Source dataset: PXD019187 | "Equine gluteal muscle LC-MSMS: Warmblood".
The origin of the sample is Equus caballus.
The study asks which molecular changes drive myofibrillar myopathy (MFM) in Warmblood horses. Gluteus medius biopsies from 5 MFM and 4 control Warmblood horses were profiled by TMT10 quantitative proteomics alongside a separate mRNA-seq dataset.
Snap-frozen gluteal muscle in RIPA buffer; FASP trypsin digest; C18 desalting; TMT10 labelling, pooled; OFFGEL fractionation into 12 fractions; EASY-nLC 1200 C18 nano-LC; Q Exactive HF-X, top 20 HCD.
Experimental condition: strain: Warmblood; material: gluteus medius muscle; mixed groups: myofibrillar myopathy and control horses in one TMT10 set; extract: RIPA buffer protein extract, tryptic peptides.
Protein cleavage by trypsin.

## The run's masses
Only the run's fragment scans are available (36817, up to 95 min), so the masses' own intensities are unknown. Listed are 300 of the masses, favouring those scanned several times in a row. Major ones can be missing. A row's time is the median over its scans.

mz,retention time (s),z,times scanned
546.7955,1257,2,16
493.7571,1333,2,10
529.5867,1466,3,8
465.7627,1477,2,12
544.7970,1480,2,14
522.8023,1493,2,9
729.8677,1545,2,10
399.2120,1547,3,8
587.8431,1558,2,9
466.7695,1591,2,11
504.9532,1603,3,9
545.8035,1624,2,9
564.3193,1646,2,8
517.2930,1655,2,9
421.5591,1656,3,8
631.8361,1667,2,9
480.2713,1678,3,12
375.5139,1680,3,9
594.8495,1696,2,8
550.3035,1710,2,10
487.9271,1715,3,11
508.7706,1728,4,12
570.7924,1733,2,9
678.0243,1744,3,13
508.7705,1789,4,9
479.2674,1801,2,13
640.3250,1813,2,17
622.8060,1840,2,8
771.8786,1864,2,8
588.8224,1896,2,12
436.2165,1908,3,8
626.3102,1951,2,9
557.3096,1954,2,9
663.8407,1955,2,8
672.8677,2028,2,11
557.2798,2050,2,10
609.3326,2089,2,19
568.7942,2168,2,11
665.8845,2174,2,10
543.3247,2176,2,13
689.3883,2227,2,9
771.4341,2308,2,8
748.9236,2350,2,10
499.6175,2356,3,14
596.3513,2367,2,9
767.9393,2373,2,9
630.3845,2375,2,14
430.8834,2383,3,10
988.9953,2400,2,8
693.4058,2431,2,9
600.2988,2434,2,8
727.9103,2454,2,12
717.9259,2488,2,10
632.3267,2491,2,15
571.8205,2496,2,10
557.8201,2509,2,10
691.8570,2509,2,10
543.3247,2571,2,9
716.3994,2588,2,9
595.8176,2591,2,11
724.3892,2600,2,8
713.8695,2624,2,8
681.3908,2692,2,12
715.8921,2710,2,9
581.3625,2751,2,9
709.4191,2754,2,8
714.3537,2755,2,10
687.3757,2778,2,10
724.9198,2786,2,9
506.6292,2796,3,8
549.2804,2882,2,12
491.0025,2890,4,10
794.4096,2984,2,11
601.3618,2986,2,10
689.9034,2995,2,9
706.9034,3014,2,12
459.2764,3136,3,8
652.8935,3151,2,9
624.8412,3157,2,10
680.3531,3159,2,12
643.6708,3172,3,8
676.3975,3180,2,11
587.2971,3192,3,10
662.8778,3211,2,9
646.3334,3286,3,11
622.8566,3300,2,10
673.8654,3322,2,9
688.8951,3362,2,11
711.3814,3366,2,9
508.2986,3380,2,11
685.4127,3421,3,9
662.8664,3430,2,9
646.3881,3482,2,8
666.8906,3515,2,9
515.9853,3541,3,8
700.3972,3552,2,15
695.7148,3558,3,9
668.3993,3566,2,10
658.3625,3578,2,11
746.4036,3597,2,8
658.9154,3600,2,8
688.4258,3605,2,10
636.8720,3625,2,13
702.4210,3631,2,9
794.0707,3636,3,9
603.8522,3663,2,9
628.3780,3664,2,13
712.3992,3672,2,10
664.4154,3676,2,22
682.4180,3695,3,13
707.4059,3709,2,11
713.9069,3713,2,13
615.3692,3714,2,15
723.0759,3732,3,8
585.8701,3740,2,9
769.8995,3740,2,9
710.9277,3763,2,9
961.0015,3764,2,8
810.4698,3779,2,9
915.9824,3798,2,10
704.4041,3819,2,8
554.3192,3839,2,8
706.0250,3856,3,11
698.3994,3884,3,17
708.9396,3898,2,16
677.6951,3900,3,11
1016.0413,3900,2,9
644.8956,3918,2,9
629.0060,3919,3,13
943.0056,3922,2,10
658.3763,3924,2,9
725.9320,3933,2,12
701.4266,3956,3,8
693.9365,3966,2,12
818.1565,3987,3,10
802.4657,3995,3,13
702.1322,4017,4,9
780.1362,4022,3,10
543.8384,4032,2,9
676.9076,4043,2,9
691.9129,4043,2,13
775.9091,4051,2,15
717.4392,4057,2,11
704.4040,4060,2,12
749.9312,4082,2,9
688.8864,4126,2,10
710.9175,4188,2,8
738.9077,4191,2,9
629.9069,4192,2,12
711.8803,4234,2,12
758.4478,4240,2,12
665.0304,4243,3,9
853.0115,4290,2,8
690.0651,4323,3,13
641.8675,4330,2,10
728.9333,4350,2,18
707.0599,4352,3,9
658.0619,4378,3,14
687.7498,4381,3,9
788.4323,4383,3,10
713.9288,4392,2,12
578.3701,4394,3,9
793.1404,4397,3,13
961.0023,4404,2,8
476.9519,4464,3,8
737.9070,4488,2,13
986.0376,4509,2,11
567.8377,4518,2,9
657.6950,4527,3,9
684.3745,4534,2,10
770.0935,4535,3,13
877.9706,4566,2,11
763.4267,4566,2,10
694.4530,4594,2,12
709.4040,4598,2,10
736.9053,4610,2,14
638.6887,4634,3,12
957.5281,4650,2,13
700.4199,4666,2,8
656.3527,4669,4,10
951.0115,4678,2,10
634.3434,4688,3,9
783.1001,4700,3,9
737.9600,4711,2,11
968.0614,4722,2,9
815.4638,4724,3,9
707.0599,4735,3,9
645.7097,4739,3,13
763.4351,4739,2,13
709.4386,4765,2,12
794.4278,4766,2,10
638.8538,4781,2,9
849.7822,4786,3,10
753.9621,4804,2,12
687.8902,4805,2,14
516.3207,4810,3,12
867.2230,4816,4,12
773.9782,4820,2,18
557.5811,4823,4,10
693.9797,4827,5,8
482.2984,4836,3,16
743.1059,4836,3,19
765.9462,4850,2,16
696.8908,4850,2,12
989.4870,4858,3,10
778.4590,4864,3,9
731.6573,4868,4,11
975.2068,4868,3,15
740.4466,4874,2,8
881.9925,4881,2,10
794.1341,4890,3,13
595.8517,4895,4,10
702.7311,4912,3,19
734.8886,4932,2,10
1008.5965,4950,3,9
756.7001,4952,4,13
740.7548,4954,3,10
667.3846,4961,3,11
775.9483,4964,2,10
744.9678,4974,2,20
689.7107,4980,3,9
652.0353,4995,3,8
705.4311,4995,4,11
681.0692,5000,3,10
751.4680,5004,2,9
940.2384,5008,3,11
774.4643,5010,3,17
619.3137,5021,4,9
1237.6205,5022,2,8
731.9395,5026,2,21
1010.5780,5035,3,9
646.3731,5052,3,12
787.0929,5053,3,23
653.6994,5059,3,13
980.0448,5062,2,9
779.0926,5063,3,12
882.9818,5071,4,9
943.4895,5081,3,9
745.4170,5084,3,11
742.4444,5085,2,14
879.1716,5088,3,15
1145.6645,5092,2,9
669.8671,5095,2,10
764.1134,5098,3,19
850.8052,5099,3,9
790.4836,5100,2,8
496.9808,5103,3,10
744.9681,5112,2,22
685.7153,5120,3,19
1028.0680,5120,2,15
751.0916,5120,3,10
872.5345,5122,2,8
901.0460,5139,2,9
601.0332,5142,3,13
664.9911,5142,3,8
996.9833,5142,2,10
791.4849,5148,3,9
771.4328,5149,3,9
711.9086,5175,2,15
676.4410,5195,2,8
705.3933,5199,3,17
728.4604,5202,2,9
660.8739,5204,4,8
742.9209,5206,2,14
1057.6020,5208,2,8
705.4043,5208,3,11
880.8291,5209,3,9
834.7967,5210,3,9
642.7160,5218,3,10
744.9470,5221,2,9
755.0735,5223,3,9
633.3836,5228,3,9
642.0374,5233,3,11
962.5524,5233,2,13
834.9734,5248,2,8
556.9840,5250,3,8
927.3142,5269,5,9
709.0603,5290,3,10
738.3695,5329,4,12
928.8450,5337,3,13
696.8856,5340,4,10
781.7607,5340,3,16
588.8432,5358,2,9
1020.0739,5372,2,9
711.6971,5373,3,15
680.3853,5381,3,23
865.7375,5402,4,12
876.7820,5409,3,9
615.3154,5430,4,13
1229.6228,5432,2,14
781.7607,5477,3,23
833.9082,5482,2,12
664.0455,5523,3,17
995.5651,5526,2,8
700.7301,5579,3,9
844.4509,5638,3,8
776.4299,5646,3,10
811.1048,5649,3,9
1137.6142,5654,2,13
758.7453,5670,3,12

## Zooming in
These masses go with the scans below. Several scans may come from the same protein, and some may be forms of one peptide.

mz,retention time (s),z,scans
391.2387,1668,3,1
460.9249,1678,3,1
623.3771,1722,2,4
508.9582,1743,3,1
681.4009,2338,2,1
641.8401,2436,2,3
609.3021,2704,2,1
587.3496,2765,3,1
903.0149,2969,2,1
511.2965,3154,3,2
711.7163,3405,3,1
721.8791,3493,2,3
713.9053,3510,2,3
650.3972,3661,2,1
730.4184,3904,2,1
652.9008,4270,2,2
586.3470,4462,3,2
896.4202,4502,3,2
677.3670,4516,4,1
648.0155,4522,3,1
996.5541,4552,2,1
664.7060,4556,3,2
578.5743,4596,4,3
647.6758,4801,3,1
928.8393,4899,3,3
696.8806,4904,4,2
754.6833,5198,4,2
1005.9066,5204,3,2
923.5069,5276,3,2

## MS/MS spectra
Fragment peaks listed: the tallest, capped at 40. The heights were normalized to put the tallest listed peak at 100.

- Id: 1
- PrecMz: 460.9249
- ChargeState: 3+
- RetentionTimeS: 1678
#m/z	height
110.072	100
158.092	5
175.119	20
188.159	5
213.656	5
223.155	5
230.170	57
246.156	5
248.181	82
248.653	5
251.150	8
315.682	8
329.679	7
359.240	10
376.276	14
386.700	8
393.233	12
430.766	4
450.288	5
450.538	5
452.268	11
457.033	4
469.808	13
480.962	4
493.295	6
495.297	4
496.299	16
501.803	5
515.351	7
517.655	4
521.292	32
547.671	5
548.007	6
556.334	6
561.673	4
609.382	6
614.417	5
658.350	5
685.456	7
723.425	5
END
What each peak is: 175.119 -> y1 | 246.156 -> y2 | 359.240 -> y3 | 496.299 -> y4 | 248.653 -> y4^2+ | 609.382 -> y5 | 723.425 -> y6 | 393.233 -> b1 | 521.292 -> b2 | 658.350 -> b3 | 329.679 -> b3^2+ | 386.700 -> b4^2+ | 158.092 -> y1-NH3 | 493.295 -> a2 | 223.155 -> internal-IH-CO | 251.150 -> internal-IH | 110.072 -> Imm-H | 230.170 -> whole tag
Putative IDs:
  (tmt)-YQHNIHLAR	secure, 99%
From: Nicotinamide-nucleotide adenylyltransferase (NMNAT3, A0A9L0RJ69)

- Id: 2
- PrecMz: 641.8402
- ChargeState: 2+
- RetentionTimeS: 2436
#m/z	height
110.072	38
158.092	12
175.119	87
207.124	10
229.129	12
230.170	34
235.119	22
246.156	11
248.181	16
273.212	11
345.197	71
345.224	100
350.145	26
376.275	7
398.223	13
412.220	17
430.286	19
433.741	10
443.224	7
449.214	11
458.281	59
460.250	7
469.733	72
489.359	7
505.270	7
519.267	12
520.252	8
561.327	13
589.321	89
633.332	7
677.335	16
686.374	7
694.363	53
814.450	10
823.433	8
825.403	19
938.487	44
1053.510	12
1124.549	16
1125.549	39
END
What each peak is: 175.119 -> y1 | 246.156 -> y2 | 345.224 -> y3 | 460.250 -> y4 | 694.363 -> y6 | 825.403 -> y7 | 345.197 -> b1 | 458.281 -> b2 | 589.321 -> b3 | 686.374 -> b4 | 823.433 -> b5 | 412.220 -> b5^2+ | 469.733 -> b6^2+ | 519.267 -> b7^2+ | 158.092 -> y1-NH3 | 229.129 -> y2-NH3 | 443.224 -> y4-NH3 | 677.335 -> y6-NH3 | 430.286 -> a2 | 561.327 -> a3 | 633.332 -> prec-NH3^2+ | 207.124 -> internal-PH-CO | 235.119 -> internal-PH | 350.145 -> internal-PHD | 449.214 -> internal-PHDV | 520.252 -> internal-PHDVA | 110.072 -> Imm-H | 230.170 -> whole tag
Putative IDs:
  (tmt)-DLMPHDVAR	secure, 99%
From: Trifunctional enzyme subunit beta, mitochondrial (HADHB, A0A9L0RW11)

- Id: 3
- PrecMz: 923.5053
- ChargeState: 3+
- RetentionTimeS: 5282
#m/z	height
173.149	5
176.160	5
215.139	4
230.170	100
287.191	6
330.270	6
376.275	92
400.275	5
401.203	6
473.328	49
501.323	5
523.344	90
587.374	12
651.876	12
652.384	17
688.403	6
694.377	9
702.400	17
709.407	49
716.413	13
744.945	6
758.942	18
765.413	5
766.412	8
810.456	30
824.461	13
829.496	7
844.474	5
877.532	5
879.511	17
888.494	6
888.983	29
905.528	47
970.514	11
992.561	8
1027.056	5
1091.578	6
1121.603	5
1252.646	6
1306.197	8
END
What each peak is: 376.275 -> y1 | 473.328 -> y2 | 587.374 -> y3 | 716.413 -> y4 | 829.496 -> y5 | 992.561 -> y6 | 1121.603 -> y7 | 1252.646 -> y8 | 287.191 -> b1 | 400.275 -> b2 | 501.323 -> b3 | 651.876 -> b7^2+ | 702.400 -> b8^2+ | 758.942 -> b9^2+ | 824.461 -> b10^2+ | 888.983 -> b11^2+ | 970.514 -> b12^2+ | 1027.056 -> b13^2+ | 1091.578 -> b14^2+ | 215.139 -> internal-IT | 230.170 -> whole tag | 652.384 -> b7^2+ M+1
Putative IDs:
  (tmt)-GITWK(tmt)EETLMEYLENPK(tmt)	secure, 99%
From: Cytochrome c (CYCS, P00004)

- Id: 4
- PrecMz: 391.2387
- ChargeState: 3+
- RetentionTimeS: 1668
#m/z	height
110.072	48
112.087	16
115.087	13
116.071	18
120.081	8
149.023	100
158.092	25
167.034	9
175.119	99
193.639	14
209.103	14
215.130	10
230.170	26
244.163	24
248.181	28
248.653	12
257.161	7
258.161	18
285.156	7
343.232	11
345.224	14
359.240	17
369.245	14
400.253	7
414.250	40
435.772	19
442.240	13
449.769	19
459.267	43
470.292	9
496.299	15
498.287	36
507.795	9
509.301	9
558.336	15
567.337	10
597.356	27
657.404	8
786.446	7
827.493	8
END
What each peak is: 175.119 -> y1 | 345.224 -> y3 | 459.267 -> y4 | 558.336 -> y5 | 657.404 -> y6 | 786.446 -> y7 | 193.639 -> b1^2+ | 258.161 -> b2^2+ | 827.493 -> b5 | 414.250 -> b5^2+ | 449.769 -> b6^2+ | 158.092 -> y1-NH3 | 257.161 -> y2-NH3 | 442.240 -> y4-NH3 | 498.287 -> b2-NH3 | 597.356 -> b3-NH3 | 285.156 -> internal-VNA | 112.087 -> Imm-R-NH3 | 230.170 -> whole tag
Putative IDs:
  (tmt)-REVVNAVR	secure, 99%
From: Collagen alpha-3(VI) chain (COL6A3, F6QAT0)

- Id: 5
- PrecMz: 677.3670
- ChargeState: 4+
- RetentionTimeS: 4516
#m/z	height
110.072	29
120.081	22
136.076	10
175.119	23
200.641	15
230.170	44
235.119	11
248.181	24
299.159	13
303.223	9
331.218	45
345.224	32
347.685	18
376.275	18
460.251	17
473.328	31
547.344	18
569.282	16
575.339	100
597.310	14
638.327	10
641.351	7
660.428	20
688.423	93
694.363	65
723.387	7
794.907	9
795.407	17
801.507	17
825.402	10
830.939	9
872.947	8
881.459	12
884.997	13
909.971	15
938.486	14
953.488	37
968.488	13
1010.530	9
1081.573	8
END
Against scan 2, the neutral mass is about 1423.77 Da heavier. Shared peaks include scan 2's y1, y3, y4, y6 and y7.
What each peak is: 175.119 -> y1 | 345.224 -> y3 | 460.251 -> y4 | 597.310 -> y5 | 299.159 -> y5^2+ | 694.363 -> y6 | 347.685 -> y6^2+ | 825.402 -> y7 | 938.486 -> y8 | 830.939 -> y12^2+ | 881.459 -> y13^2+ | 909.971 -> y14^2+ | 953.488 -> y15^2+ | 331.218 -> b1 | 575.339 -> b3 | 688.423 -> b4 | 801.507 -> b5 | 884.997 -> b12^2+ | 872.947 -> y13-NH3^2+ | 303.223 -> a1 | 547.344 -> a3 | 660.428 -> a4 | 235.119 -> internal-PH | 723.387 -> internal-SYK(tmt)D | 110.072 -> Imm-H | 120.081 -> Imm-F | 136.076 -> Imm-Y | 230.170 -> whole tag
Putative IDs:
  (tmt)-TPFLLSGTSYK(tmt)DLMPHDVAR	secure, 99%
From: Trifunctional enzyme subunit beta, mitochondrial (HADHB, A0A9L0RW11)

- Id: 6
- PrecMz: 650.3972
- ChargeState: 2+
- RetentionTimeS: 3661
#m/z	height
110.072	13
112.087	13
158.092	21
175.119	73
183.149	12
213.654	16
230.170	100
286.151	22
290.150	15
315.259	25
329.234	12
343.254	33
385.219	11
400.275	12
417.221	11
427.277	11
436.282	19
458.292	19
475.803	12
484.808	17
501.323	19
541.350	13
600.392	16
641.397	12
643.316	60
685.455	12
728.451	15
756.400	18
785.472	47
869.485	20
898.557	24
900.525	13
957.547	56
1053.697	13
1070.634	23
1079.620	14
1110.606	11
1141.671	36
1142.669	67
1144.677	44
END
What each peak is: 175.119 -> y1 | 900.525 -> y9 | 957.547 -> y10 | 343.254 -> b1 | 400.275 -> b2 | 501.323 -> b3 | 600.392 -> b4 | 728.451 -> b5 | 785.472 -> b6 | 898.557 -> b7 | 158.092 -> y1-NH3 | 286.151 -> y3-NH3 | 385.219 -> y4-NH3 | 315.259 -> a1 | 641.397 -> prec-H2O^2+ | 112.087 -> Imm-R-NH3 | 230.170 -> whole tag
Putative IDs:
  (tmt)-LGTVQGIVGAR	secure, 99%
From: Laminin subunit beta 2 (LAMB2, F7BK38)

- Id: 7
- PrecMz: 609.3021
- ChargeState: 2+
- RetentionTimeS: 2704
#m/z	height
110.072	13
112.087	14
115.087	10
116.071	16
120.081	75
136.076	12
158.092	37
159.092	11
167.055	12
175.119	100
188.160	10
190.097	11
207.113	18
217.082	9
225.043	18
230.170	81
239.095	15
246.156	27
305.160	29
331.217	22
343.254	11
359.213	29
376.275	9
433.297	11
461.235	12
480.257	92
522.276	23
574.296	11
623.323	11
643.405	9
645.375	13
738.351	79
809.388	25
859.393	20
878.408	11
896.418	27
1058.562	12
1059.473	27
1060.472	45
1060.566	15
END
What each peak is: 175.119 -> y1 | 480.257 -> y4 | 859.393 -> y7 | 359.213 -> b1 | 522.276 -> b2 | 623.323 -> b3 | 738.351 -> b4 | 809.388 -> b5 | 896.418 -> b6 | 158.092 -> y1-NH3 | 305.160 -> y2-NH3 | 878.408 -> b6-H2O | 331.217 -> a1 | 217.082 -> internal-TD | 112.087 -> Imm-R-NH3 | 120.081 -> Imm-F | 136.076 -> Imm-Y | 230.170 -> whole tag
Putative IDs:
  (tmt)-EYTDASFR	secure, 99%
From: Ceruloplasmin (CP, F6PQ46)

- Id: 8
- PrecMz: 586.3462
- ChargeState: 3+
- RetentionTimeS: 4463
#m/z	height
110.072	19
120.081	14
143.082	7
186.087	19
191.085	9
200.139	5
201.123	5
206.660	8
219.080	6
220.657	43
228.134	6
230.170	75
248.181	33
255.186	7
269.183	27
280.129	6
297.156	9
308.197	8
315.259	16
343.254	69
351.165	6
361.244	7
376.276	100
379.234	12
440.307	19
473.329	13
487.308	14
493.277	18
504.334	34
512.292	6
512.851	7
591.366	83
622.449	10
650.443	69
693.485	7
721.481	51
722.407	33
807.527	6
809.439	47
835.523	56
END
What each peak is: 376.276 -> y1 | 504.334 -> y2 | 591.366 -> y3 | 722.407 -> y4 | 809.439 -> y5 | 343.254 -> b1 | 440.307 -> b2 | 650.443 -> b4 | 721.481 -> b5 | 835.523 -> b6 | 487.308 -> y2-NH3 | 315.259 -> a1 | 622.449 -> a4 | 693.485 -> a5 | 807.527 -> a6 | 186.087 -> internal-AN | 191.085 -> internal-SM-CO | 200.139 -> internal-NL-CO | 201.123 -> internal-LS | 219.080 -> internal-SM | 228.134 -> internal-NL | 308.197 -> internal-PPL | 379.234 -> internal-PPLA | 493.277 -> internal-PPLAN | 230.170 -> whole tag
Putative IDs:
  (tmt)-LPPLANLSMSQK(tmt)	secure, 99%
From: NADH-ubiquinone oxidoreductase chain 5 (MT-ND5, P48656)

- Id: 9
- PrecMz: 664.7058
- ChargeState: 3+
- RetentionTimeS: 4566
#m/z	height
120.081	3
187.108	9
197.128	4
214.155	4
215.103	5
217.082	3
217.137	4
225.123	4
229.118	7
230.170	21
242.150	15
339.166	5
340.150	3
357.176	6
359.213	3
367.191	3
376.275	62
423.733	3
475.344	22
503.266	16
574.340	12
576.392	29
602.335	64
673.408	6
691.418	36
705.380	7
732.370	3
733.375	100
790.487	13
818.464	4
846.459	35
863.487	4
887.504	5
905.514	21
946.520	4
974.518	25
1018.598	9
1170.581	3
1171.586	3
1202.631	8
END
What each peak is: 376.275 -> y1 | 475.344 -> y2 | 576.392 -> y3 | 691.418 -> y4 | 790.487 -> y5 | 905.514 -> y6 | 1018.598 -> y7 | 359.213 -> b1 | 503.266 -> b3 | 602.335 -> b4 | 733.375 -> b5 | 846.459 -> b6 | 974.518 -> b7 | 1202.631 -> b9 | 673.408 -> y4-H2O | 887.504 -> y6-H2O | 574.340 -> a4 | 705.380 -> a5 | 818.464 -> a6 | 946.520 -> a7 | 187.108 -> internal-SV | 214.155 -> internal-LQ-CO | 215.103 -> internal-DV | 217.082 -> internal-DT | 229.118 -> internal-ID | 242.150 -> internal-LQ | 357.176 -> internal-QID | 230.170 -> whole tag
Putative IDs:
  (tmt)-EGSVMLQIDVDTVK(tmt)	secure, 99%
From: Methanethiol oxidase (SELENBP1, F7CI32)

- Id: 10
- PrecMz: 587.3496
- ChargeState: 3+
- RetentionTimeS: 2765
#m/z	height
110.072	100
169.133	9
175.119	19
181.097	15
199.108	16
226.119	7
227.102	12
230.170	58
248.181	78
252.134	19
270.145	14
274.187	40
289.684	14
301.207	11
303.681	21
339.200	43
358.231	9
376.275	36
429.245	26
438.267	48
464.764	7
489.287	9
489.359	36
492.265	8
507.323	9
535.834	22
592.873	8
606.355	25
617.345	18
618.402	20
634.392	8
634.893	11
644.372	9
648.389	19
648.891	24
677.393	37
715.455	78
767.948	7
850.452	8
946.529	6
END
What each peak is: 376.275 -> y1 | 489.359 -> y2 | 618.402 -> y3 | 715.455 -> y4 | 358.231 -> y4^2+ | 301.207 -> b1 | 438.267 -> b2 | 606.355 -> b4 | 303.681 -> b4^2+ | 677.393 -> b5 | 339.200 -> b5^2+ | 946.529 -> b8 | 429.245 -> b7-H2O^2+ | 464.764 -> b8-H2O^2+ | 507.323 -> a3 | 181.097 -> internal-PT-H2O | 199.108 -> internal-PT | 227.102 -> internal-PE | 252.134 -> internal-APT-H2O | 270.145 -> internal-APT | 110.072 -> Imm-H | 230.170 -> whole tag
Putative IDs:
  (tmt)-AHPAAPTAVPELK(tmt)	secure, 99%
From: Nicotinamide-nucleotide adenylyltransferase (NMNAT3, A0A9L0RJ69)

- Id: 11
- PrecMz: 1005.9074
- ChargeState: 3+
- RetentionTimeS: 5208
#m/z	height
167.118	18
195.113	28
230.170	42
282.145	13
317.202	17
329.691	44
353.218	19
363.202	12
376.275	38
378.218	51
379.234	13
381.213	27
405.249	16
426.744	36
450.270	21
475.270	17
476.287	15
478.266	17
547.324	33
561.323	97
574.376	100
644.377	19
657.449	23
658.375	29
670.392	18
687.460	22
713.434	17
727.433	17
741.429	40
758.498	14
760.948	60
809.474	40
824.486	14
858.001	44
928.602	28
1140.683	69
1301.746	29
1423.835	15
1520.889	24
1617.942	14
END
What each peak is: 376.275 -> y1 | 574.376 -> y3 | 687.460 -> y4 | 758.498 -> y5 | 928.602 -> y7 | 1140.683 -> y9 | 1423.835 -> y12 | 1520.889 -> y13 | 760.948 -> y13^2+ | 1617.942 -> y14 | 809.474 -> y14^2+ | 858.001 -> y15^2+ | 317.202 -> b1 | 561.323 -> b3 | 658.375 -> b4 | 1301.746 -> b11 | 167.118 -> internal-PP-CO | 195.113 -> internal-PP | 282.145 -> internal-PPS | 353.218 -> internal-PLAA | 363.202 -> internal-APPP | 379.234 -> internal-PPLA | 381.213 -> internal-PPSV | 405.249 -> internal-PPPL | 450.270 -> internal-PPLAA | 476.287 -> internal-PPPLA | 478.266 -> internal-PPPSV | 547.324 -> internal-PPPLAA | 230.170 -> whole tag
Putative IDs:
  (tmt)-SPFPPPPPLAAPPPPSVPDGLALPTK(tmt)	secure, 99%
From: Formin homology 2 domain containing 1 (FHOD1, A0A9L0S7N4)

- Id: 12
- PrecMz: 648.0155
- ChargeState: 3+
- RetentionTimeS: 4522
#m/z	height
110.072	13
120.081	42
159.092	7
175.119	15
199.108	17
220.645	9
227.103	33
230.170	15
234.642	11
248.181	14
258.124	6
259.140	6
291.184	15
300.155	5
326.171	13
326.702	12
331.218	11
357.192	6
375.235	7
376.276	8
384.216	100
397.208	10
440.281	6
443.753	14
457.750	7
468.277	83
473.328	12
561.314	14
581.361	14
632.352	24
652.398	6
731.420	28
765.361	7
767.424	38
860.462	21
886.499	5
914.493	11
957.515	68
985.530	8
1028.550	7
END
What each peak is: 175.119 -> y1 | 375.235 -> y3 | 561.314 -> y4 | 632.352 -> y5 | 731.420 -> y6 | 860.462 -> y7 | 957.515 -> y8 | 1028.550 -> y9 | 331.218 -> b1 | 468.277 -> b2 | 234.642 -> b2^2+ | 581.361 -> b3 | 291.184 -> b3^2+ | 652.398 -> b4 | 326.702 -> b4^2+ | 767.424 -> b5 | 384.216 -> b5^2+ | 914.493 -> b6 | 457.750 -> b6^2+ | 985.530 -> b7 | 259.140 -> y2-NH3 | 440.281 -> a2 | 886.499 -> a6 | 199.108 -> internal-PE-CO | 227.103 -> internal-PE | 258.124 -> internal-AW | 300.155 -> internal-IAD | 326.171 -> internal-PEV | 357.192 -> internal-VAW | 397.208 -> internal-APEV | 110.072 -> Imm-H | 120.081 -> Imm-F | 159.092 -> Imm-W | 230.170 -> whole tag
Putative IDs:
  (tmt)-THIADFAPEVAWVTR	secure, 99%
From: Bifunctional glutamate/proline--tRNA ligase (EPRS1, A0A3Q2LSB2)

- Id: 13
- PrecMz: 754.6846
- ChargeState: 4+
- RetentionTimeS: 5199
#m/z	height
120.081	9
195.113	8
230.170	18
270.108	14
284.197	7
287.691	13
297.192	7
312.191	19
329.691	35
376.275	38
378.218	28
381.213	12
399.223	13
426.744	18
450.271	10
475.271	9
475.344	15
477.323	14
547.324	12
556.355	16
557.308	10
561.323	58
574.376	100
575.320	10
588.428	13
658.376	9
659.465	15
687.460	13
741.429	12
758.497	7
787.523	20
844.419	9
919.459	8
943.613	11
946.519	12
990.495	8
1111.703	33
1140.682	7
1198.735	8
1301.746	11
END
Same neutral mass as scan 11, in a different charge state and at about the same time. Recurring here: scan 11's b3, b4, b11, y1, y3, y4, y5 and y9.
What each peak is: 376.275 -> y1 | 477.323 -> y2 | 574.376 -> y3 | 287.691 -> y3^2+ | 687.460 -> y4 | 758.497 -> y5 | 1140.682 -> y9 | 561.323 -> b3 | 658.376 -> b4 | 1301.746 -> b11 | 195.113 -> internal-PP | 270.108 -> internal-PDG | 312.191 -> internal-LPT | 381.213 -> internal-PPSV | 450.271 -> internal-PPLAA | 547.324 -> internal-PPPLAA | 575.320 -> internal-PPPPSV | 120.081 -> Imm-F | 230.170 -> whole tag
Putative IDs:
  (tmt)-SPFPPPPPLAAPPPPSVPDGLALPTK(tmt)	probable, 90%
From: Formin homology 2 domain containing 1 (FHOD1, A0A9L0S7N4)

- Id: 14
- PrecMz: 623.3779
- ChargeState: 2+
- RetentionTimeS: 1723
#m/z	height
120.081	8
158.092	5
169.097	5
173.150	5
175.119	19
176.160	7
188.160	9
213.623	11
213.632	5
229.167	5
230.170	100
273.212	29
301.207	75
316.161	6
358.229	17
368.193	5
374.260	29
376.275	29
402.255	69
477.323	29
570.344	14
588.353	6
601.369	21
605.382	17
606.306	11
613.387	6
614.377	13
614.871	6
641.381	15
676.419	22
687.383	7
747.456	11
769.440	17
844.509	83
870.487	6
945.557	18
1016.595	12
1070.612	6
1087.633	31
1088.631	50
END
What each peak is: 376.275 -> y1 | 477.323 -> y2 | 605.382 -> y3 | 676.419 -> y4 | 747.456 -> y5 | 844.509 -> y6 | 945.557 -> y7 | 301.207 -> b1 | 402.255 -> b2 | 570.344 -> b4 | 641.381 -> b5 | 769.440 -> b6 | 870.487 -> b7 | 588.353 -> y3-NH3 | 273.212 -> a1 | 374.260 -> a2 | 613.387 -> a5 | 614.377 -> prec-H2O^2+ | 614.871 -> prec-NH3^2+ | 169.097 -> internal-PA | 368.193 -> internal-PAAQ | 230.170 -> whole tag
Putative IDs:
  (tmt)-ATPAAQTK(tmt)	secure, 99%
From: Trifunctional enzyme subunit beta, mitochondrial (HADHB, A0A9L0RW11)

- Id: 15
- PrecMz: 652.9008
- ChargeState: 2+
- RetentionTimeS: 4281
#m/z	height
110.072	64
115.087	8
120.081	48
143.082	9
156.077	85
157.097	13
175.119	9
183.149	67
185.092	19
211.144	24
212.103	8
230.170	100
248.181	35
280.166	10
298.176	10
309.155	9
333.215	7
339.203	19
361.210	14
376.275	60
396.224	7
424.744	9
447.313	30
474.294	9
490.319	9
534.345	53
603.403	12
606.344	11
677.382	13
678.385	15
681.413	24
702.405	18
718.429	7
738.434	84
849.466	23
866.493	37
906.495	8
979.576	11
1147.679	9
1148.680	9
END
What each peak is: 376.275 -> y1 | 490.319 -> y2 | 603.403 -> y3 | 718.429 -> y4 | 361.210 -> b1 | 474.294 -> b2 | 702.405 -> b4 | 333.215 -> a1 | 230.170 -> whole tag
Putative IDs:
  (tmt)-MLLDLNK(tmt)	probable, 90%
From: Trifunctional enzyme subunit beta, mitochondrial (HADHB, A0A9L0RW11)

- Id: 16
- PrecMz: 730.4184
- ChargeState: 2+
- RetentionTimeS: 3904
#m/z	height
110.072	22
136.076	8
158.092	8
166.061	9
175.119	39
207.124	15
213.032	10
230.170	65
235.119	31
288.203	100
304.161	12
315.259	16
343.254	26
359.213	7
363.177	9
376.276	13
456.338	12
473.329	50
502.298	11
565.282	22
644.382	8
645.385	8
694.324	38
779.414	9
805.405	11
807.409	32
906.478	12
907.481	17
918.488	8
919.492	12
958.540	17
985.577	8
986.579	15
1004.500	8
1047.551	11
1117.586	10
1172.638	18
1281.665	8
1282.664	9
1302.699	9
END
What each peak is: 175.119 -> y1 | 288.203 -> y2 | 502.298 -> y4 | 1004.500 -> y10 | 1117.586 -> y11 | 343.254 -> b1 | 456.338 -> b2 | 958.540 -> b8 | 1172.638 -> b10 | 158.092 -> y1-NH3 | 315.259 -> a1 | 230.170 -> whole tag
Putative IDs:
  (tmt)-LLGTAGTDVDLR	probable, 90%
From: Formin homology 2 domain containing 1 (FHOD1, A0A9L0S7N4)
Likely interfering peptide: (tmt)-GYDELVPHQISVVSEER/3 at m/z 729.38, with 304.161 -> y2 | 565.282 -> b3 | 694.324 -> b4 | 805.405 -> y7 | 807.409 -> b5 | 906.478 -> b6 | 918.488 -> y8

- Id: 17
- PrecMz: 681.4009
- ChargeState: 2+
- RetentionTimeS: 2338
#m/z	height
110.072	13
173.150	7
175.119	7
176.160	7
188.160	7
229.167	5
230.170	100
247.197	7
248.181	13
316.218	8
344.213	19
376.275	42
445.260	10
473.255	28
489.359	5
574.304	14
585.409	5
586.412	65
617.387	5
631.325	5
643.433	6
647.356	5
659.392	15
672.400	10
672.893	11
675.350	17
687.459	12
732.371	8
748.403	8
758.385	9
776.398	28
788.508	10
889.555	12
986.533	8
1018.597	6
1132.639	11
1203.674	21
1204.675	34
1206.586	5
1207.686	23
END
What each peak is: 376.275 -> y1 | 489.359 -> y2 | 586.412 -> y3 | 687.459 -> y4 | 788.508 -> y5 | 889.555 -> y6 | 1018.597 -> y7 | 344.213 -> b1 | 473.255 -> b2 | 574.304 -> b3 | 675.350 -> b4 | 776.398 -> b5 | 986.533 -> b7 | 758.385 -> b5-H2O | 316.218 -> a1 | 445.260 -> a2 | 647.356 -> a4 | 748.403 -> a5 | 672.400 -> prec-H2O^2+ | 672.893 -> prec-NH3^2+ | 230.170 -> whole tag
Putative IDs:
  (tmt)-NETTTPLK(tmt)	secure, 99%
From: Bifunctional glutamate/proline--tRNA ligase (EPRS1, A0A3Q2LSB2)

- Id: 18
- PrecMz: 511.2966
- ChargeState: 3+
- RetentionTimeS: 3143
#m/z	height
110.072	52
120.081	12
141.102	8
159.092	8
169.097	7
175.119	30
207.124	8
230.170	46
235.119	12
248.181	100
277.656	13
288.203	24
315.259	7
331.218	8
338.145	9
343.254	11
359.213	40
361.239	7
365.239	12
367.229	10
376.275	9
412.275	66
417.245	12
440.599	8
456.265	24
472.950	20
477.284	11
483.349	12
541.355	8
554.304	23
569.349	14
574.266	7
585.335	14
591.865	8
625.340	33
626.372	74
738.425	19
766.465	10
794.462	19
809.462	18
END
What each peak is: 175.119 -> y1 | 288.203 -> y2 | 417.245 -> y3 | 554.304 -> y4 | 277.656 -> y4^2+ | 625.340 -> y5 | 738.425 -> y6 | 809.462 -> y7 | 359.213 -> b1 | 456.265 -> b2 | 569.349 -> b3 | 626.372 -> b4 | 794.462 -> b6 | 331.218 -> a1 | 541.355 -> a3 | 766.465 -> a6 | 141.102 -> internal-PA-CO | 169.097 -> internal-PA | 338.145 -> internal-AHE | 110.072 -> Imm-H | 230.170 -> whole tag
Putative IDs:
  (tmt)-EPLGPALAHEIR	secure, 99%
From: Methanethiol oxidase (SELENBP1, F7CI32)

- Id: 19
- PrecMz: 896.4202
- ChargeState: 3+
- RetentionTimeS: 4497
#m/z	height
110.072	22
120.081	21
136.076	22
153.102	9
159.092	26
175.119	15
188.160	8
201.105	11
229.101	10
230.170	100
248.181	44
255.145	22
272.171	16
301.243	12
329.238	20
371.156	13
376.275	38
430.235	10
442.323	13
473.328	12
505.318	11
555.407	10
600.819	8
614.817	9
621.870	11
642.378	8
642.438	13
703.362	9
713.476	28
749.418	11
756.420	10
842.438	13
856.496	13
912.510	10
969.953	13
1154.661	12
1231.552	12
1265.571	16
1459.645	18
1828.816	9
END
What each peak is: 175.119 -> y1 | 272.171 -> y2 | 1231.552 -> y9 | 1459.645 -> y11 | 1828.816 -> y16 | 703.362 -> b4 | 430.235 -> b5^2+ | 614.817 -> b10^2+ | 969.953 -> b16^2+ | 255.145 -> y2-NH3 | 842.438 -> b5-NH3 | 120.081 -> Imm-F | 136.076 -> Imm-Y | 159.092 -> Imm-W | 230.170 -> whole tag
Putative IDs:
  (tmt)-GTWERPGGSAPMGYDFWYQPR	probable, 90%
From: Methanethiol oxidase (SELENBP1, F7CI32)

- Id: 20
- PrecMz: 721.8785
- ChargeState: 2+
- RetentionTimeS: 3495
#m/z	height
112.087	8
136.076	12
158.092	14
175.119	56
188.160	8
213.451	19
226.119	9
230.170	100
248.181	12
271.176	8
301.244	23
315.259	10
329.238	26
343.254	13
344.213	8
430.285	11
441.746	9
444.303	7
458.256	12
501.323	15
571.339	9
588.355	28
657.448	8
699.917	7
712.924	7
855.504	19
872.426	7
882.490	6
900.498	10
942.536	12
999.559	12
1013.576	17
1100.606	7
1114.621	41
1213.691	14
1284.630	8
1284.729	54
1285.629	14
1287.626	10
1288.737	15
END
What each peak is: 175.119 -> y1 | 872.426 -> y8 | 344.213 -> b1 | 458.256 -> b2 | 571.339 -> b3 | 158.092 -> y1-NH3 | 112.087 -> Imm-R-NH3 | 136.076 -> Imm-Y | 230.170 -> whole tag
Putative IDs:
  (tmt)-NNLFTSAAGYR	probable, 90%
From: Collagen alpha-3(VI) chain (COL6A3, F6QAT0)

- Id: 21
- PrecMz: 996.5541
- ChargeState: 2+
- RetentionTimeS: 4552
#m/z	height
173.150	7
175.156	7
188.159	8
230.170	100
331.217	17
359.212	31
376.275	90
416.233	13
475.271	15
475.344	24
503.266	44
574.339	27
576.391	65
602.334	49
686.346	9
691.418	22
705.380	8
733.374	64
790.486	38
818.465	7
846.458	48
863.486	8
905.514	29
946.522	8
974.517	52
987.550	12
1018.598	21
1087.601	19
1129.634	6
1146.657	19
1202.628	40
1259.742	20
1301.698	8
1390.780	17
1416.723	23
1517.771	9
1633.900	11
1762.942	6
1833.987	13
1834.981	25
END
Same neutral mass as scan 9, in a different charge state and at about the same time. Shared peaks include scan 9's b9, y1, y2, y3, y4, y5, y6 and y7.
What each peak is: 376.275 -> y1 | 475.344 -> y2 | 576.391 -> y3 | 691.418 -> y4 | 790.486 -> y5 | 905.514 -> y6 | 1018.598 -> y7 | 1146.657 -> y8 | 1259.742 -> y9 | 1390.780 -> y10 | 1633.900 -> y13 | 359.212 -> b1 | 416.233 -> b2 | 503.266 -> b3 | 602.334 -> b4 | 733.374 -> b5 | 846.458 -> b6 | 974.517 -> b7 | 1087.601 -> b8 | 1202.628 -> b9 | 1301.698 -> b10 | 1416.723 -> b11 | 1517.771 -> b12 | 1129.634 -> y8-NH3 | 331.217 -> a1 | 475.271 -> a3 | 574.339 -> a4 | 705.380 -> a5 | 818.465 -> a6 | 946.522 -> a7 | 987.550 -> prec-H2O^2+ | 230.170 -> whole tag
Putative IDs:
  (tmt)-EGSVMLQIDVDTVK(tmt)	secure, 99%
From: Methanethiol oxidase (SELENBP1, F7CI32)

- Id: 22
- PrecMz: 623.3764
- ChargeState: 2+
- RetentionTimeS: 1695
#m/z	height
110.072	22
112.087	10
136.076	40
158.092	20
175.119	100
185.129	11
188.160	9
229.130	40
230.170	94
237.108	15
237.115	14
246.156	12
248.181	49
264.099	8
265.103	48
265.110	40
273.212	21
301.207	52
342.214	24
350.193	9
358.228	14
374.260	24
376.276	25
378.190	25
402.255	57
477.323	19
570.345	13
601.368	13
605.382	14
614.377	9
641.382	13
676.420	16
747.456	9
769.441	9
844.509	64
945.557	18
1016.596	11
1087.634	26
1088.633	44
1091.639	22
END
Same precursor as scan 14 and at about the same time. Recurring here: scan 14's b6, y1, y2, y3, y4, y5, y6 and y7.
What each peak is: 376.276 -> y1 | 477.323 -> y2 | 605.382 -> y3 | 676.420 -> y4 | 747.456 -> y5 | 844.509 -> y6 | 945.557 -> y7 | 301.207 -> b1 | 402.255 -> b2 | 570.345 -> b4 | 641.382 -> b5 | 769.441 -> b6 | 273.212 -> a1 | 374.260 -> a2 | 614.377 -> prec-H2O^2+ | 230.170 -> whole tag
Putative IDs:
  (tmt)-ATPAAQTK(tmt)	secure, 99%
From: Trifunctional enzyme subunit beta, mitochondrial (HADHB, A0A9L0RW11)

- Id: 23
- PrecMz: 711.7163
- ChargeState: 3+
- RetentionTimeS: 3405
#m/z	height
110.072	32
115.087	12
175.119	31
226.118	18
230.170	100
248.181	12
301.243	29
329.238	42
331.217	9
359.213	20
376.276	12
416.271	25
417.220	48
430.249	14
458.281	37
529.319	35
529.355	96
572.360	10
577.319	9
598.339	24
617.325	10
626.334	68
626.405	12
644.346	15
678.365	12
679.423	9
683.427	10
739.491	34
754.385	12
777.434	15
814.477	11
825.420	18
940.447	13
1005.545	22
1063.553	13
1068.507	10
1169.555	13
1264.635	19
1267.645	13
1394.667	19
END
What each peak is: 175.119 -> y1 | 617.325 -> y5 | 754.385 -> y6 | 825.420 -> y7 | 940.447 -> y8 | 1068.507 -> y9 | 1169.555 -> y10 | 1394.667 -> y12 | 416.271 -> b2 | 529.355 -> b3 | 626.405 -> b4 | 739.491 -> b5 | 110.072 -> Imm-H | 230.170 -> whole tag
Putative IDs:
  (tmt)-SVLPIPQTQDAHEEALR	secure, 98%
From: Protein 4.2 (EPB42, F6ZDW1)
Likely interfering peptide: (tmt)-EAFTVIDQNR/2 at m/z 711.38, with 417.220 -> y3 | 430.249 -> b2 | 577.319 -> b3 | 678.365 -> b4 | 777.434 -> b5 | 1005.545 -> b7 | 1063.553 -> y9

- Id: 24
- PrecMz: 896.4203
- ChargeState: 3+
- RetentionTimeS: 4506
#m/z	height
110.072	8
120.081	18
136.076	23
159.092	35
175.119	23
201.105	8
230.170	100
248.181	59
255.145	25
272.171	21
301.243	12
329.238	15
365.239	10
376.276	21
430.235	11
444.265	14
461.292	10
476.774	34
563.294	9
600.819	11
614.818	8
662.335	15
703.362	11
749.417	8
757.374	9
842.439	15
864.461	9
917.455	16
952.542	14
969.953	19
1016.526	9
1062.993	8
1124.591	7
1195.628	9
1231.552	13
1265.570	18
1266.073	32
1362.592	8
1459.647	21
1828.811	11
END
Same precursor as scan 19 and at about the same time. The peaks in common include that scan's b5^2+, b10^2+, b16^2+, y1, y2, y9, y11 and y16.
What each peak is: 175.119 -> y1 | 272.171 -> y2 | 563.294 -> y4 | 1231.552 -> y9 | 1362.592 -> y10 | 1459.647 -> y11 | 1828.811 -> y16 | 703.362 -> b4 | 430.235 -> b5^2+ | 614.818 -> b10^2+ | 757.374 -> b13^2+ | 969.953 -> b16^2+ | 1062.993 -> b17^2+ | 255.145 -> y2-NH3 | 842.439 -> b5-NH3 | 120.081 -> Imm-F | 136.076 -> Imm-Y | 159.092 -> Imm-W | 230.170 -> whole tag
Putative IDs:
  (tmt)-GTWERPGGSAPMGYDFWYQPR	secure, 99%
From: Methanethiol oxidase (SELENBP1, F7CI32)

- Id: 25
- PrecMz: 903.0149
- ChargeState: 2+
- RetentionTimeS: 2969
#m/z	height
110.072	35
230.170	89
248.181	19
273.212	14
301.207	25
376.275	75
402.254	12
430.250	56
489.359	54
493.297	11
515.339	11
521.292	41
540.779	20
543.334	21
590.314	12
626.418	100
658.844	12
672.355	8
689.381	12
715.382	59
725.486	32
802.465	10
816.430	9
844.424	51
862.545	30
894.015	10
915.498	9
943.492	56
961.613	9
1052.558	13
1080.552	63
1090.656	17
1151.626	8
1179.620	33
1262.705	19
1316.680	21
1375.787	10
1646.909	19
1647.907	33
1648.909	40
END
What each peak is: 376.275 -> y1 | 489.359 -> y2 | 626.418 -> y3 | 725.486 -> y4 | 862.545 -> y5 | 961.613 -> y6 | 1090.656 -> y7 | 1262.705 -> y9 | 1375.787 -> y10 | 301.207 -> b1 | 430.250 -> b2 | 543.334 -> b3 | 715.382 -> b5 | 844.424 -> b6 | 943.492 -> b7 | 1080.552 -> b8 | 540.779 -> b8^2+ | 1179.620 -> b9 | 590.314 -> b9^2+ | 1316.680 -> b10 | 658.844 -> b10^2+ | 273.212 -> a1 | 402.254 -> a2 | 515.339 -> a3 | 816.430 -> a6 | 915.498 -> a7 | 1052.558 -> a8 | 1151.626 -> a9 | 894.015 -> prec-H2O^2+ | 110.072 -> Imm-H | 230.170 -> whole tag
Putative IDs:
  (tmt)-AEIGDEVHVHLK(tmt)	secure, 99%
From: Ceruloplasmin (CP, F6PQ46)

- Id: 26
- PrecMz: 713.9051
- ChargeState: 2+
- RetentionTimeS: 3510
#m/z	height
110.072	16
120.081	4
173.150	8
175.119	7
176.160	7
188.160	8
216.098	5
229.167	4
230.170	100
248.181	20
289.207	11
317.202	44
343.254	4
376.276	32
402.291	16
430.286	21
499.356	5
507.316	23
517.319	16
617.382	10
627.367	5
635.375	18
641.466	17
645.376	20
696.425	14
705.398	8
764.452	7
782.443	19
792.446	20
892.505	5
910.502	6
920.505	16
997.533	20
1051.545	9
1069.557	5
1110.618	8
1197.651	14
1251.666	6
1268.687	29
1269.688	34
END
What each peak is: 376.276 -> y1 | 507.316 -> y2 | 635.375 -> y3 | 782.443 -> y4 | 910.502 -> y5 | 997.533 -> y6 | 1110.618 -> y7 | 317.202 -> b1 | 430.286 -> b2 | 517.319 -> b3 | 645.376 -> b4 | 792.446 -> b5 | 920.505 -> b6 | 1051.545 -> b7 | 627.367 -> b4-H2O | 289.207 -> a1 | 402.291 -> a2 | 617.382 -> a4 | 764.452 -> a5 | 892.505 -> a6 | 705.398 -> prec-NH3^2+ | 216.098 -> internal-SQ | 120.081 -> Imm-F | 230.170 -> whole tag
Putative IDs:
  (tmt)-SISQFQMK(tmt)	secure, 99%
From: NADH-ubiquinone oxidoreductase chain 5 (MT-ND5, P48656)

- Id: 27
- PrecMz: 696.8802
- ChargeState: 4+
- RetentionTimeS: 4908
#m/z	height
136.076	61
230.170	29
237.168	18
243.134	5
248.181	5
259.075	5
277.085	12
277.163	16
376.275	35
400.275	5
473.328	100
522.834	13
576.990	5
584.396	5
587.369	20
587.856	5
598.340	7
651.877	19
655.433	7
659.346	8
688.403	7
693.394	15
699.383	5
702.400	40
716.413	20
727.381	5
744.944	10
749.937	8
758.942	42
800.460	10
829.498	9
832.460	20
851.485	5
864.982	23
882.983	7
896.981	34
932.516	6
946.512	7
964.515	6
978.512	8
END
Relative to scan 3, the neutral mass is about 16.00 Da heavier. Shared peaks include scan 3's b7^2+, b8^2+, b9^2+, y1, y2, y3, y4 and y5. Shifted by that mass, divided by the ion's charge: scan 3's b10^2+ to 832.460, b11^2+ to 896.981, b12^2+ to 978.512.
What each peak is: 376.275 -> y1 | 473.328 -> y2 | 237.168 -> y2^2+ | 587.369 -> y3 | 716.413 -> y4 | 829.498 -> y5 | 400.275 -> b2 | 522.834 -> b5^2+ | 651.877 -> b7^2+ | 702.400 -> b8^2+ | 758.942 -> b9^2+ | 832.460 -> b10^2+ | 896.981 -> b11^2+ | 978.512 -> b12^2+ | 699.383 -> y4-NH3 | 693.394 -> b8-H2O^2+ | 749.937 -> b9-H2O^2+ | 243.134 -> internal-LE | 259.075 -> internal-M(ox)E-H2O | 277.085 -> internal-M(ox)E | 136.076 -> Imm-Y | 230.170 -> whole tag
Putative IDs:
  (tmt)-GITWK(tmt)EETLM(ox)EYLENPK(tmt)	secure, 99%
From: Cytochrome c (CYCS, P00004)

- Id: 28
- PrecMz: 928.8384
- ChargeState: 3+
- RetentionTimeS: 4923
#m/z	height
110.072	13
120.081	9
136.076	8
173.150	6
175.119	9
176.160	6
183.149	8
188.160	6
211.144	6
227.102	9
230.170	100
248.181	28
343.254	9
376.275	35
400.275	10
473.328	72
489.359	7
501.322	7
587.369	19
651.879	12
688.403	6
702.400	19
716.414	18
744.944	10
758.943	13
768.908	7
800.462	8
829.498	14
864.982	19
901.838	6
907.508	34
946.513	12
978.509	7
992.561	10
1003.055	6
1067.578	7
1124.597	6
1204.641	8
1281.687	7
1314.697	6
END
Same neutral mass as scan 27, in a different charge state and at about the same time. Recurring here: that scan's b8^2+, b9^2+, b12^2+, y1, y2, y3, y4 and y5.
What each peak is: 376.275 -> y1 | 473.328 -> y2 | 587.369 -> y3 | 716.414 -> y4 | 829.498 -> y5 | 992.561 -> y6 | 400.275 -> b2 | 501.322 -> b3 | 651.879 -> b7^2+ | 702.400 -> b8^2+ | 758.943 -> b9^2+ | 978.509 -> b12^2+ | 1204.641 -> y8-CH4SO | 907.508 -> prec-CH4SO^3+ | 136.076 -> Imm-Y | 230.170 -> whole tag
Putative IDs:
  (tmt)-GITWK(tmt)EETLM(ox)EYLENPK(tmt)	secure, 99%
From: Cytochrome c (CYCS, P00004)

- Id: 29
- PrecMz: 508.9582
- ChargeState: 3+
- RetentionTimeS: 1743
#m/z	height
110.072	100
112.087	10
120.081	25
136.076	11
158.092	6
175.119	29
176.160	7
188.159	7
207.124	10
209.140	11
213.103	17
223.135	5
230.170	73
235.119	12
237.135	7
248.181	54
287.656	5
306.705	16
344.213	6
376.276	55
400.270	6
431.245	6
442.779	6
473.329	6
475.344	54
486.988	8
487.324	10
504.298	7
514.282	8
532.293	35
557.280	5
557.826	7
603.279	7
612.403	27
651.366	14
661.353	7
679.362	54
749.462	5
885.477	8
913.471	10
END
What each peak is: 376.276 -> y1 | 475.344 -> y2 | 612.403 -> y3 | 306.705 -> y3^2+ | 749.462 -> y4 | 344.213 -> b1 | 431.245 -> b2 | 532.293 -> b3 | 679.362 -> b4 | 913.471 -> b6 | 514.282 -> b3-H2O | 661.353 -> b4-H2O | 504.298 -> a3 | 651.366 -> a4 | 885.477 -> a6 | 207.124 -> internal-PH-CO | 209.140 -> internal-HV-CO | 235.119 -> internal-PH | 237.135 -> internal-HV | 110.072 -> Imm-H | 120.081 -> Imm-F | 230.170 -> whole tag
Putative IDs:
  (tmt)-NSTFPHHVK(tmt)	secure, 99%
From: NADH-ubiquinone oxidoreductase chain 5 (MT-ND5, P48656)

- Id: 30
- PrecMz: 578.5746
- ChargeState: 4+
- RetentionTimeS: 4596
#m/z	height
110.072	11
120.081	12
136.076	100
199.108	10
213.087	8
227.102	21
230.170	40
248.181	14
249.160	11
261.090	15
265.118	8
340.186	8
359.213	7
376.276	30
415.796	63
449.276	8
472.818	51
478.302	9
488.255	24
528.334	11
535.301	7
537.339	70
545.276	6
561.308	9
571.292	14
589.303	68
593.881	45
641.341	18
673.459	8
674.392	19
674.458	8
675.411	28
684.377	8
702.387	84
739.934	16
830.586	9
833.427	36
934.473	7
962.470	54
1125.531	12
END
What each peak is: 376.276 -> y1 | 830.586 -> y3 | 415.796 -> y3^2+ | 472.818 -> y4^2+ | 537.339 -> y5^2+ | 593.881 -> y6^2+ | 675.411 -> y7^2+ | 739.934 -> y8^2+ | 359.213 -> b1 | 488.255 -> b2 | 589.303 -> b3 | 702.387 -> b4 | 833.427 -> b5 | 962.470 -> b6 | 1125.531 -> b7 | 528.334 -> y5-H2O^2+ | 571.292 -> b3-H2O | 684.377 -> b4-H2O | 561.308 -> a3 | 674.392 -> a4 | 934.473 -> a6 | 261.090 -> internal-ME | 136.076 -> Imm-Y | 230.170 -> whole tag
Putative IDs:
  (tmt)-EETLMEYLENPK(tmt)K(tmt)	secure, 99%
From: Cytochrome c (CYCS, P00004)

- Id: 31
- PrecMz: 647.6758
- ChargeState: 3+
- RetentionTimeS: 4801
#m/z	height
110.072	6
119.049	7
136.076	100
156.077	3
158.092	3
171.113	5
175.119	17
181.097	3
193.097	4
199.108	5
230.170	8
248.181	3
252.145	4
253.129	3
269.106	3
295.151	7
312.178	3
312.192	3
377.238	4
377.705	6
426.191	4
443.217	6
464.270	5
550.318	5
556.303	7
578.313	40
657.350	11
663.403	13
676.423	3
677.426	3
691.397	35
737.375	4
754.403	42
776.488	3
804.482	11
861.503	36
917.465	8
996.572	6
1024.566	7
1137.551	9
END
What each peak is: 175.119 -> y1 | 312.178 -> y2 | 443.217 -> y3 | 556.303 -> y4 | 657.350 -> y5 | 754.403 -> y6 | 377.705 -> y6^2+ | 917.465 -> y7 | 1137.551 -> y9 | 377.238 -> b1 | 464.270 -> b2 | 578.313 -> b3 | 691.397 -> b4 | 804.482 -> b5 | 861.503 -> b6 | 1024.566 -> b7 | 158.092 -> y1-NH3 | 295.151 -> y2-NH3 | 426.191 -> y3-NH3 | 737.375 -> y6-NH3 | 550.318 -> a3 | 663.403 -> a4 | 776.488 -> a5 | 996.572 -> a7 | 171.113 -> internal-LG | 181.097 -> internal-PT-H2O | 199.108 -> internal-PT | 269.106 -> internal-MH | 312.192 -> internal-PTI | 110.072 -> Imm-H | 136.076 -> Imm-Y | 230.170 -> whole tag
Putative IDs:
  (tmt)-FSNLLGYYPTIMHR	secure, 99%
From: NADH-ubiquinone oxidoreductase chain 5 (MT-ND5, P48656)

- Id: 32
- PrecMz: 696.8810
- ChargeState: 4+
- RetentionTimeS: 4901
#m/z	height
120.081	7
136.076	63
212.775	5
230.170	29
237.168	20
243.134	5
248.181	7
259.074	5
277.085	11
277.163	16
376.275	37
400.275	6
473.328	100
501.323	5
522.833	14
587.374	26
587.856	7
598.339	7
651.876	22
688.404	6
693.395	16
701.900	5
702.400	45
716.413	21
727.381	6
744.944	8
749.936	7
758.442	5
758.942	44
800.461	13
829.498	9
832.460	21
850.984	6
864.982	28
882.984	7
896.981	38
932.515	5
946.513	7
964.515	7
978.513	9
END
Same neutral mass as scan 28, in a different charge state and at about the same time. Shared peaks include that scan's b8^2+, b9^2+, b12^2+, y1, y2, y3, y4 and y5.
What each peak is: 376.275 -> y1 | 473.328 -> y2 | 237.168 -> y2^2+ | 587.374 -> y3 | 716.413 -> y4 | 829.498 -> y5 | 400.275 -> b2 | 501.323 -> b3 | 522.833 -> b5^2+ | 651.876 -> b7^2+ | 702.400 -> b8^2+ | 758.942 -> b9^2+ | 832.460 -> b10^2+ | 896.981 -> b11^2+ | 978.513 -> b12^2+ | 693.395 -> b8-H2O^2+ | 749.936 -> b9-H2O^2+ | 243.134 -> internal-LE | 259.074 -> internal-M(ox)E-H2O | 277.085 -> internal-M(ox)E | 136.076 -> Imm-Y | 230.170 -> whole tag
Putative IDs:
  (tmt)-GITWK(tmt)EETLM(ox)EYLENPK(tmt)	secure, 99%
From: Cytochrome c (CYCS, P00004)

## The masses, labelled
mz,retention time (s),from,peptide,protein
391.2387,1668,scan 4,(tmt)-REVVNAVR,COL6A3
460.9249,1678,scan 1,(tmt)-YQHNIHLAR,NMNAT3
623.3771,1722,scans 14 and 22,(tmt)-ATPAAQTK(tmt),HADHB
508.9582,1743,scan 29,(tmt)-NSTFPHHVK(tmt),MT-ND5
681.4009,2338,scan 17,(tmt)-NETTTPLK(tmt),EPRS1
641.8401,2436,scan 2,(tmt)-DLMPHDVAR,HADHB
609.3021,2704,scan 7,(tmt)-EYTDASFR,Ceruloplasmin (F6PQ46)
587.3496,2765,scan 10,(tmt)-AHPAAPTAVPELK(tmt),NMNAT3
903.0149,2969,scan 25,(tmt)-AEIGDEVHVHLK(tmt),Ceruloplasmin (F6PQ46)
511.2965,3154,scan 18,(tmt)-EPLGPALAHEIR,SELENBP1
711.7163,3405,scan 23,(tmt)-SVLPIPQTQDAHEEALR,EPB42
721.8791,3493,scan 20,(tmt)-NNLFTSAAGYR,COL6A3
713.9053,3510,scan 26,(tmt)-SISQFQMK(tmt),MT-ND5
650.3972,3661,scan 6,(tmt)-LGTVQGIVGAR,LAMB2
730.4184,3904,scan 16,(tmt)-LLGTAGTDVDLR,FHOD1
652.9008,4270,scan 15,(tmt)-MLLDLNK(tmt),HADHB
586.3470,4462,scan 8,(tmt)-LPPLANLSMSQK(tmt),MT-ND5
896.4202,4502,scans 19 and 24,(tmt)-GTWERPGGSAPMGYDFWYQPR,SELENBP1
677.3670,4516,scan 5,(tmt)-TPFLLSGTSYK(tmt)DLMPHDVAR,HADHB
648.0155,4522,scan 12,(tmt)-THIADFAPEVAWVTR,EPRS1
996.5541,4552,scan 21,(tmt)-EGSVMLQIDVDTVK(tmt),SELENBP1
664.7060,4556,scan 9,(tmt)-EGSVMLQIDVDTVK(tmt),SELENBP1
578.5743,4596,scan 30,(tmt)-EETLMEYLENPK(tmt)K(tmt),CYCS
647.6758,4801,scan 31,(tmt)-FSNLLGYYPTIMHR,MT-ND5
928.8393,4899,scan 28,(tmt)-GITWK(tmt)EETLM(ox)EYLENPK(tmt),CYCS
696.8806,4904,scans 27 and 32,(tmt)-GITWK(tmt)EETLM(ox)EYLENPK(tmt),CYCS
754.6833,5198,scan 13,(tmt)-SPFPPPPPLAAPPPPSVPDGLALPTK(tmt),FHOD1
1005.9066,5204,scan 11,(tmt)-SPFPPPPPLAAPPPPSVPDGLALPTK(tmt),FHOD1
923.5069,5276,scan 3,(tmt)-GITWK(tmt)EETLMEYLENPK(tmt),CYCS

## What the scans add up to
- Scans 1 and 10: 2 peptides of Nicotinamide-nucleotide adenylyltransferase (NMNAT3, A0A9L0RJ69). These scans cover residues 119-131 and 185-193 of its 244 residues.
- Scans 2, 5, 14, 15 and 22: 4 peptides of Trifunctional enzyme subunit beta, mitochondrial (HADHB, A0A9L0RW11). These scans cover residues 112-119, 140-159 and 260-266 of its 552 residues.
- Scans 3, 27, 28, 30 and 32: 2 peptides of Cytochrome c (CYCS, P00004). These scans cover residues 57-74 of its 105 residues.
- Scans 4 and 20: 2 peptides of Collagen alpha-3(VI) chain (COL6A3, F6QAT0). These scans cover residues 481-488 and 509-519 of its 2942 residues.
- Scans 7 and 25: 2 peptides of Ceruloplasmin (CP, F6PQ46). These scans cover residues 98-109 and 426-433 of its 1066 residues.
- Scans 8, 26, 29 and 31: 4 peptides of NADH-ubiquinone oxidoreductase chain 5 (MT-ND5, P48656). These scans cover residues 27-35, 520-545 and 563-570 of its 604 residues.
- Scans 9, 18, 19, 21 and 24: 3 peptides of Methanethiol oxidase (SELENBP1, F7CI32). These scans cover residues 290-310, 535-548 and 564-575 of its 632 residues.
- Scans 11, 13 and 16: 2 peptides of Formin homology 2 domain containing 1 (FHOD1, A0A9L0S7N4). These scans cover residues 313-324 and 635-660 of its 1226 residues.
- Scans 12 and 17: 2 peptides of Bifunctional glutamate/proline--tRNA ligase (EPRS1, A0A3Q2LSB2). These scans cover residues 733-740 and 1099-1113 of its 1519 residues.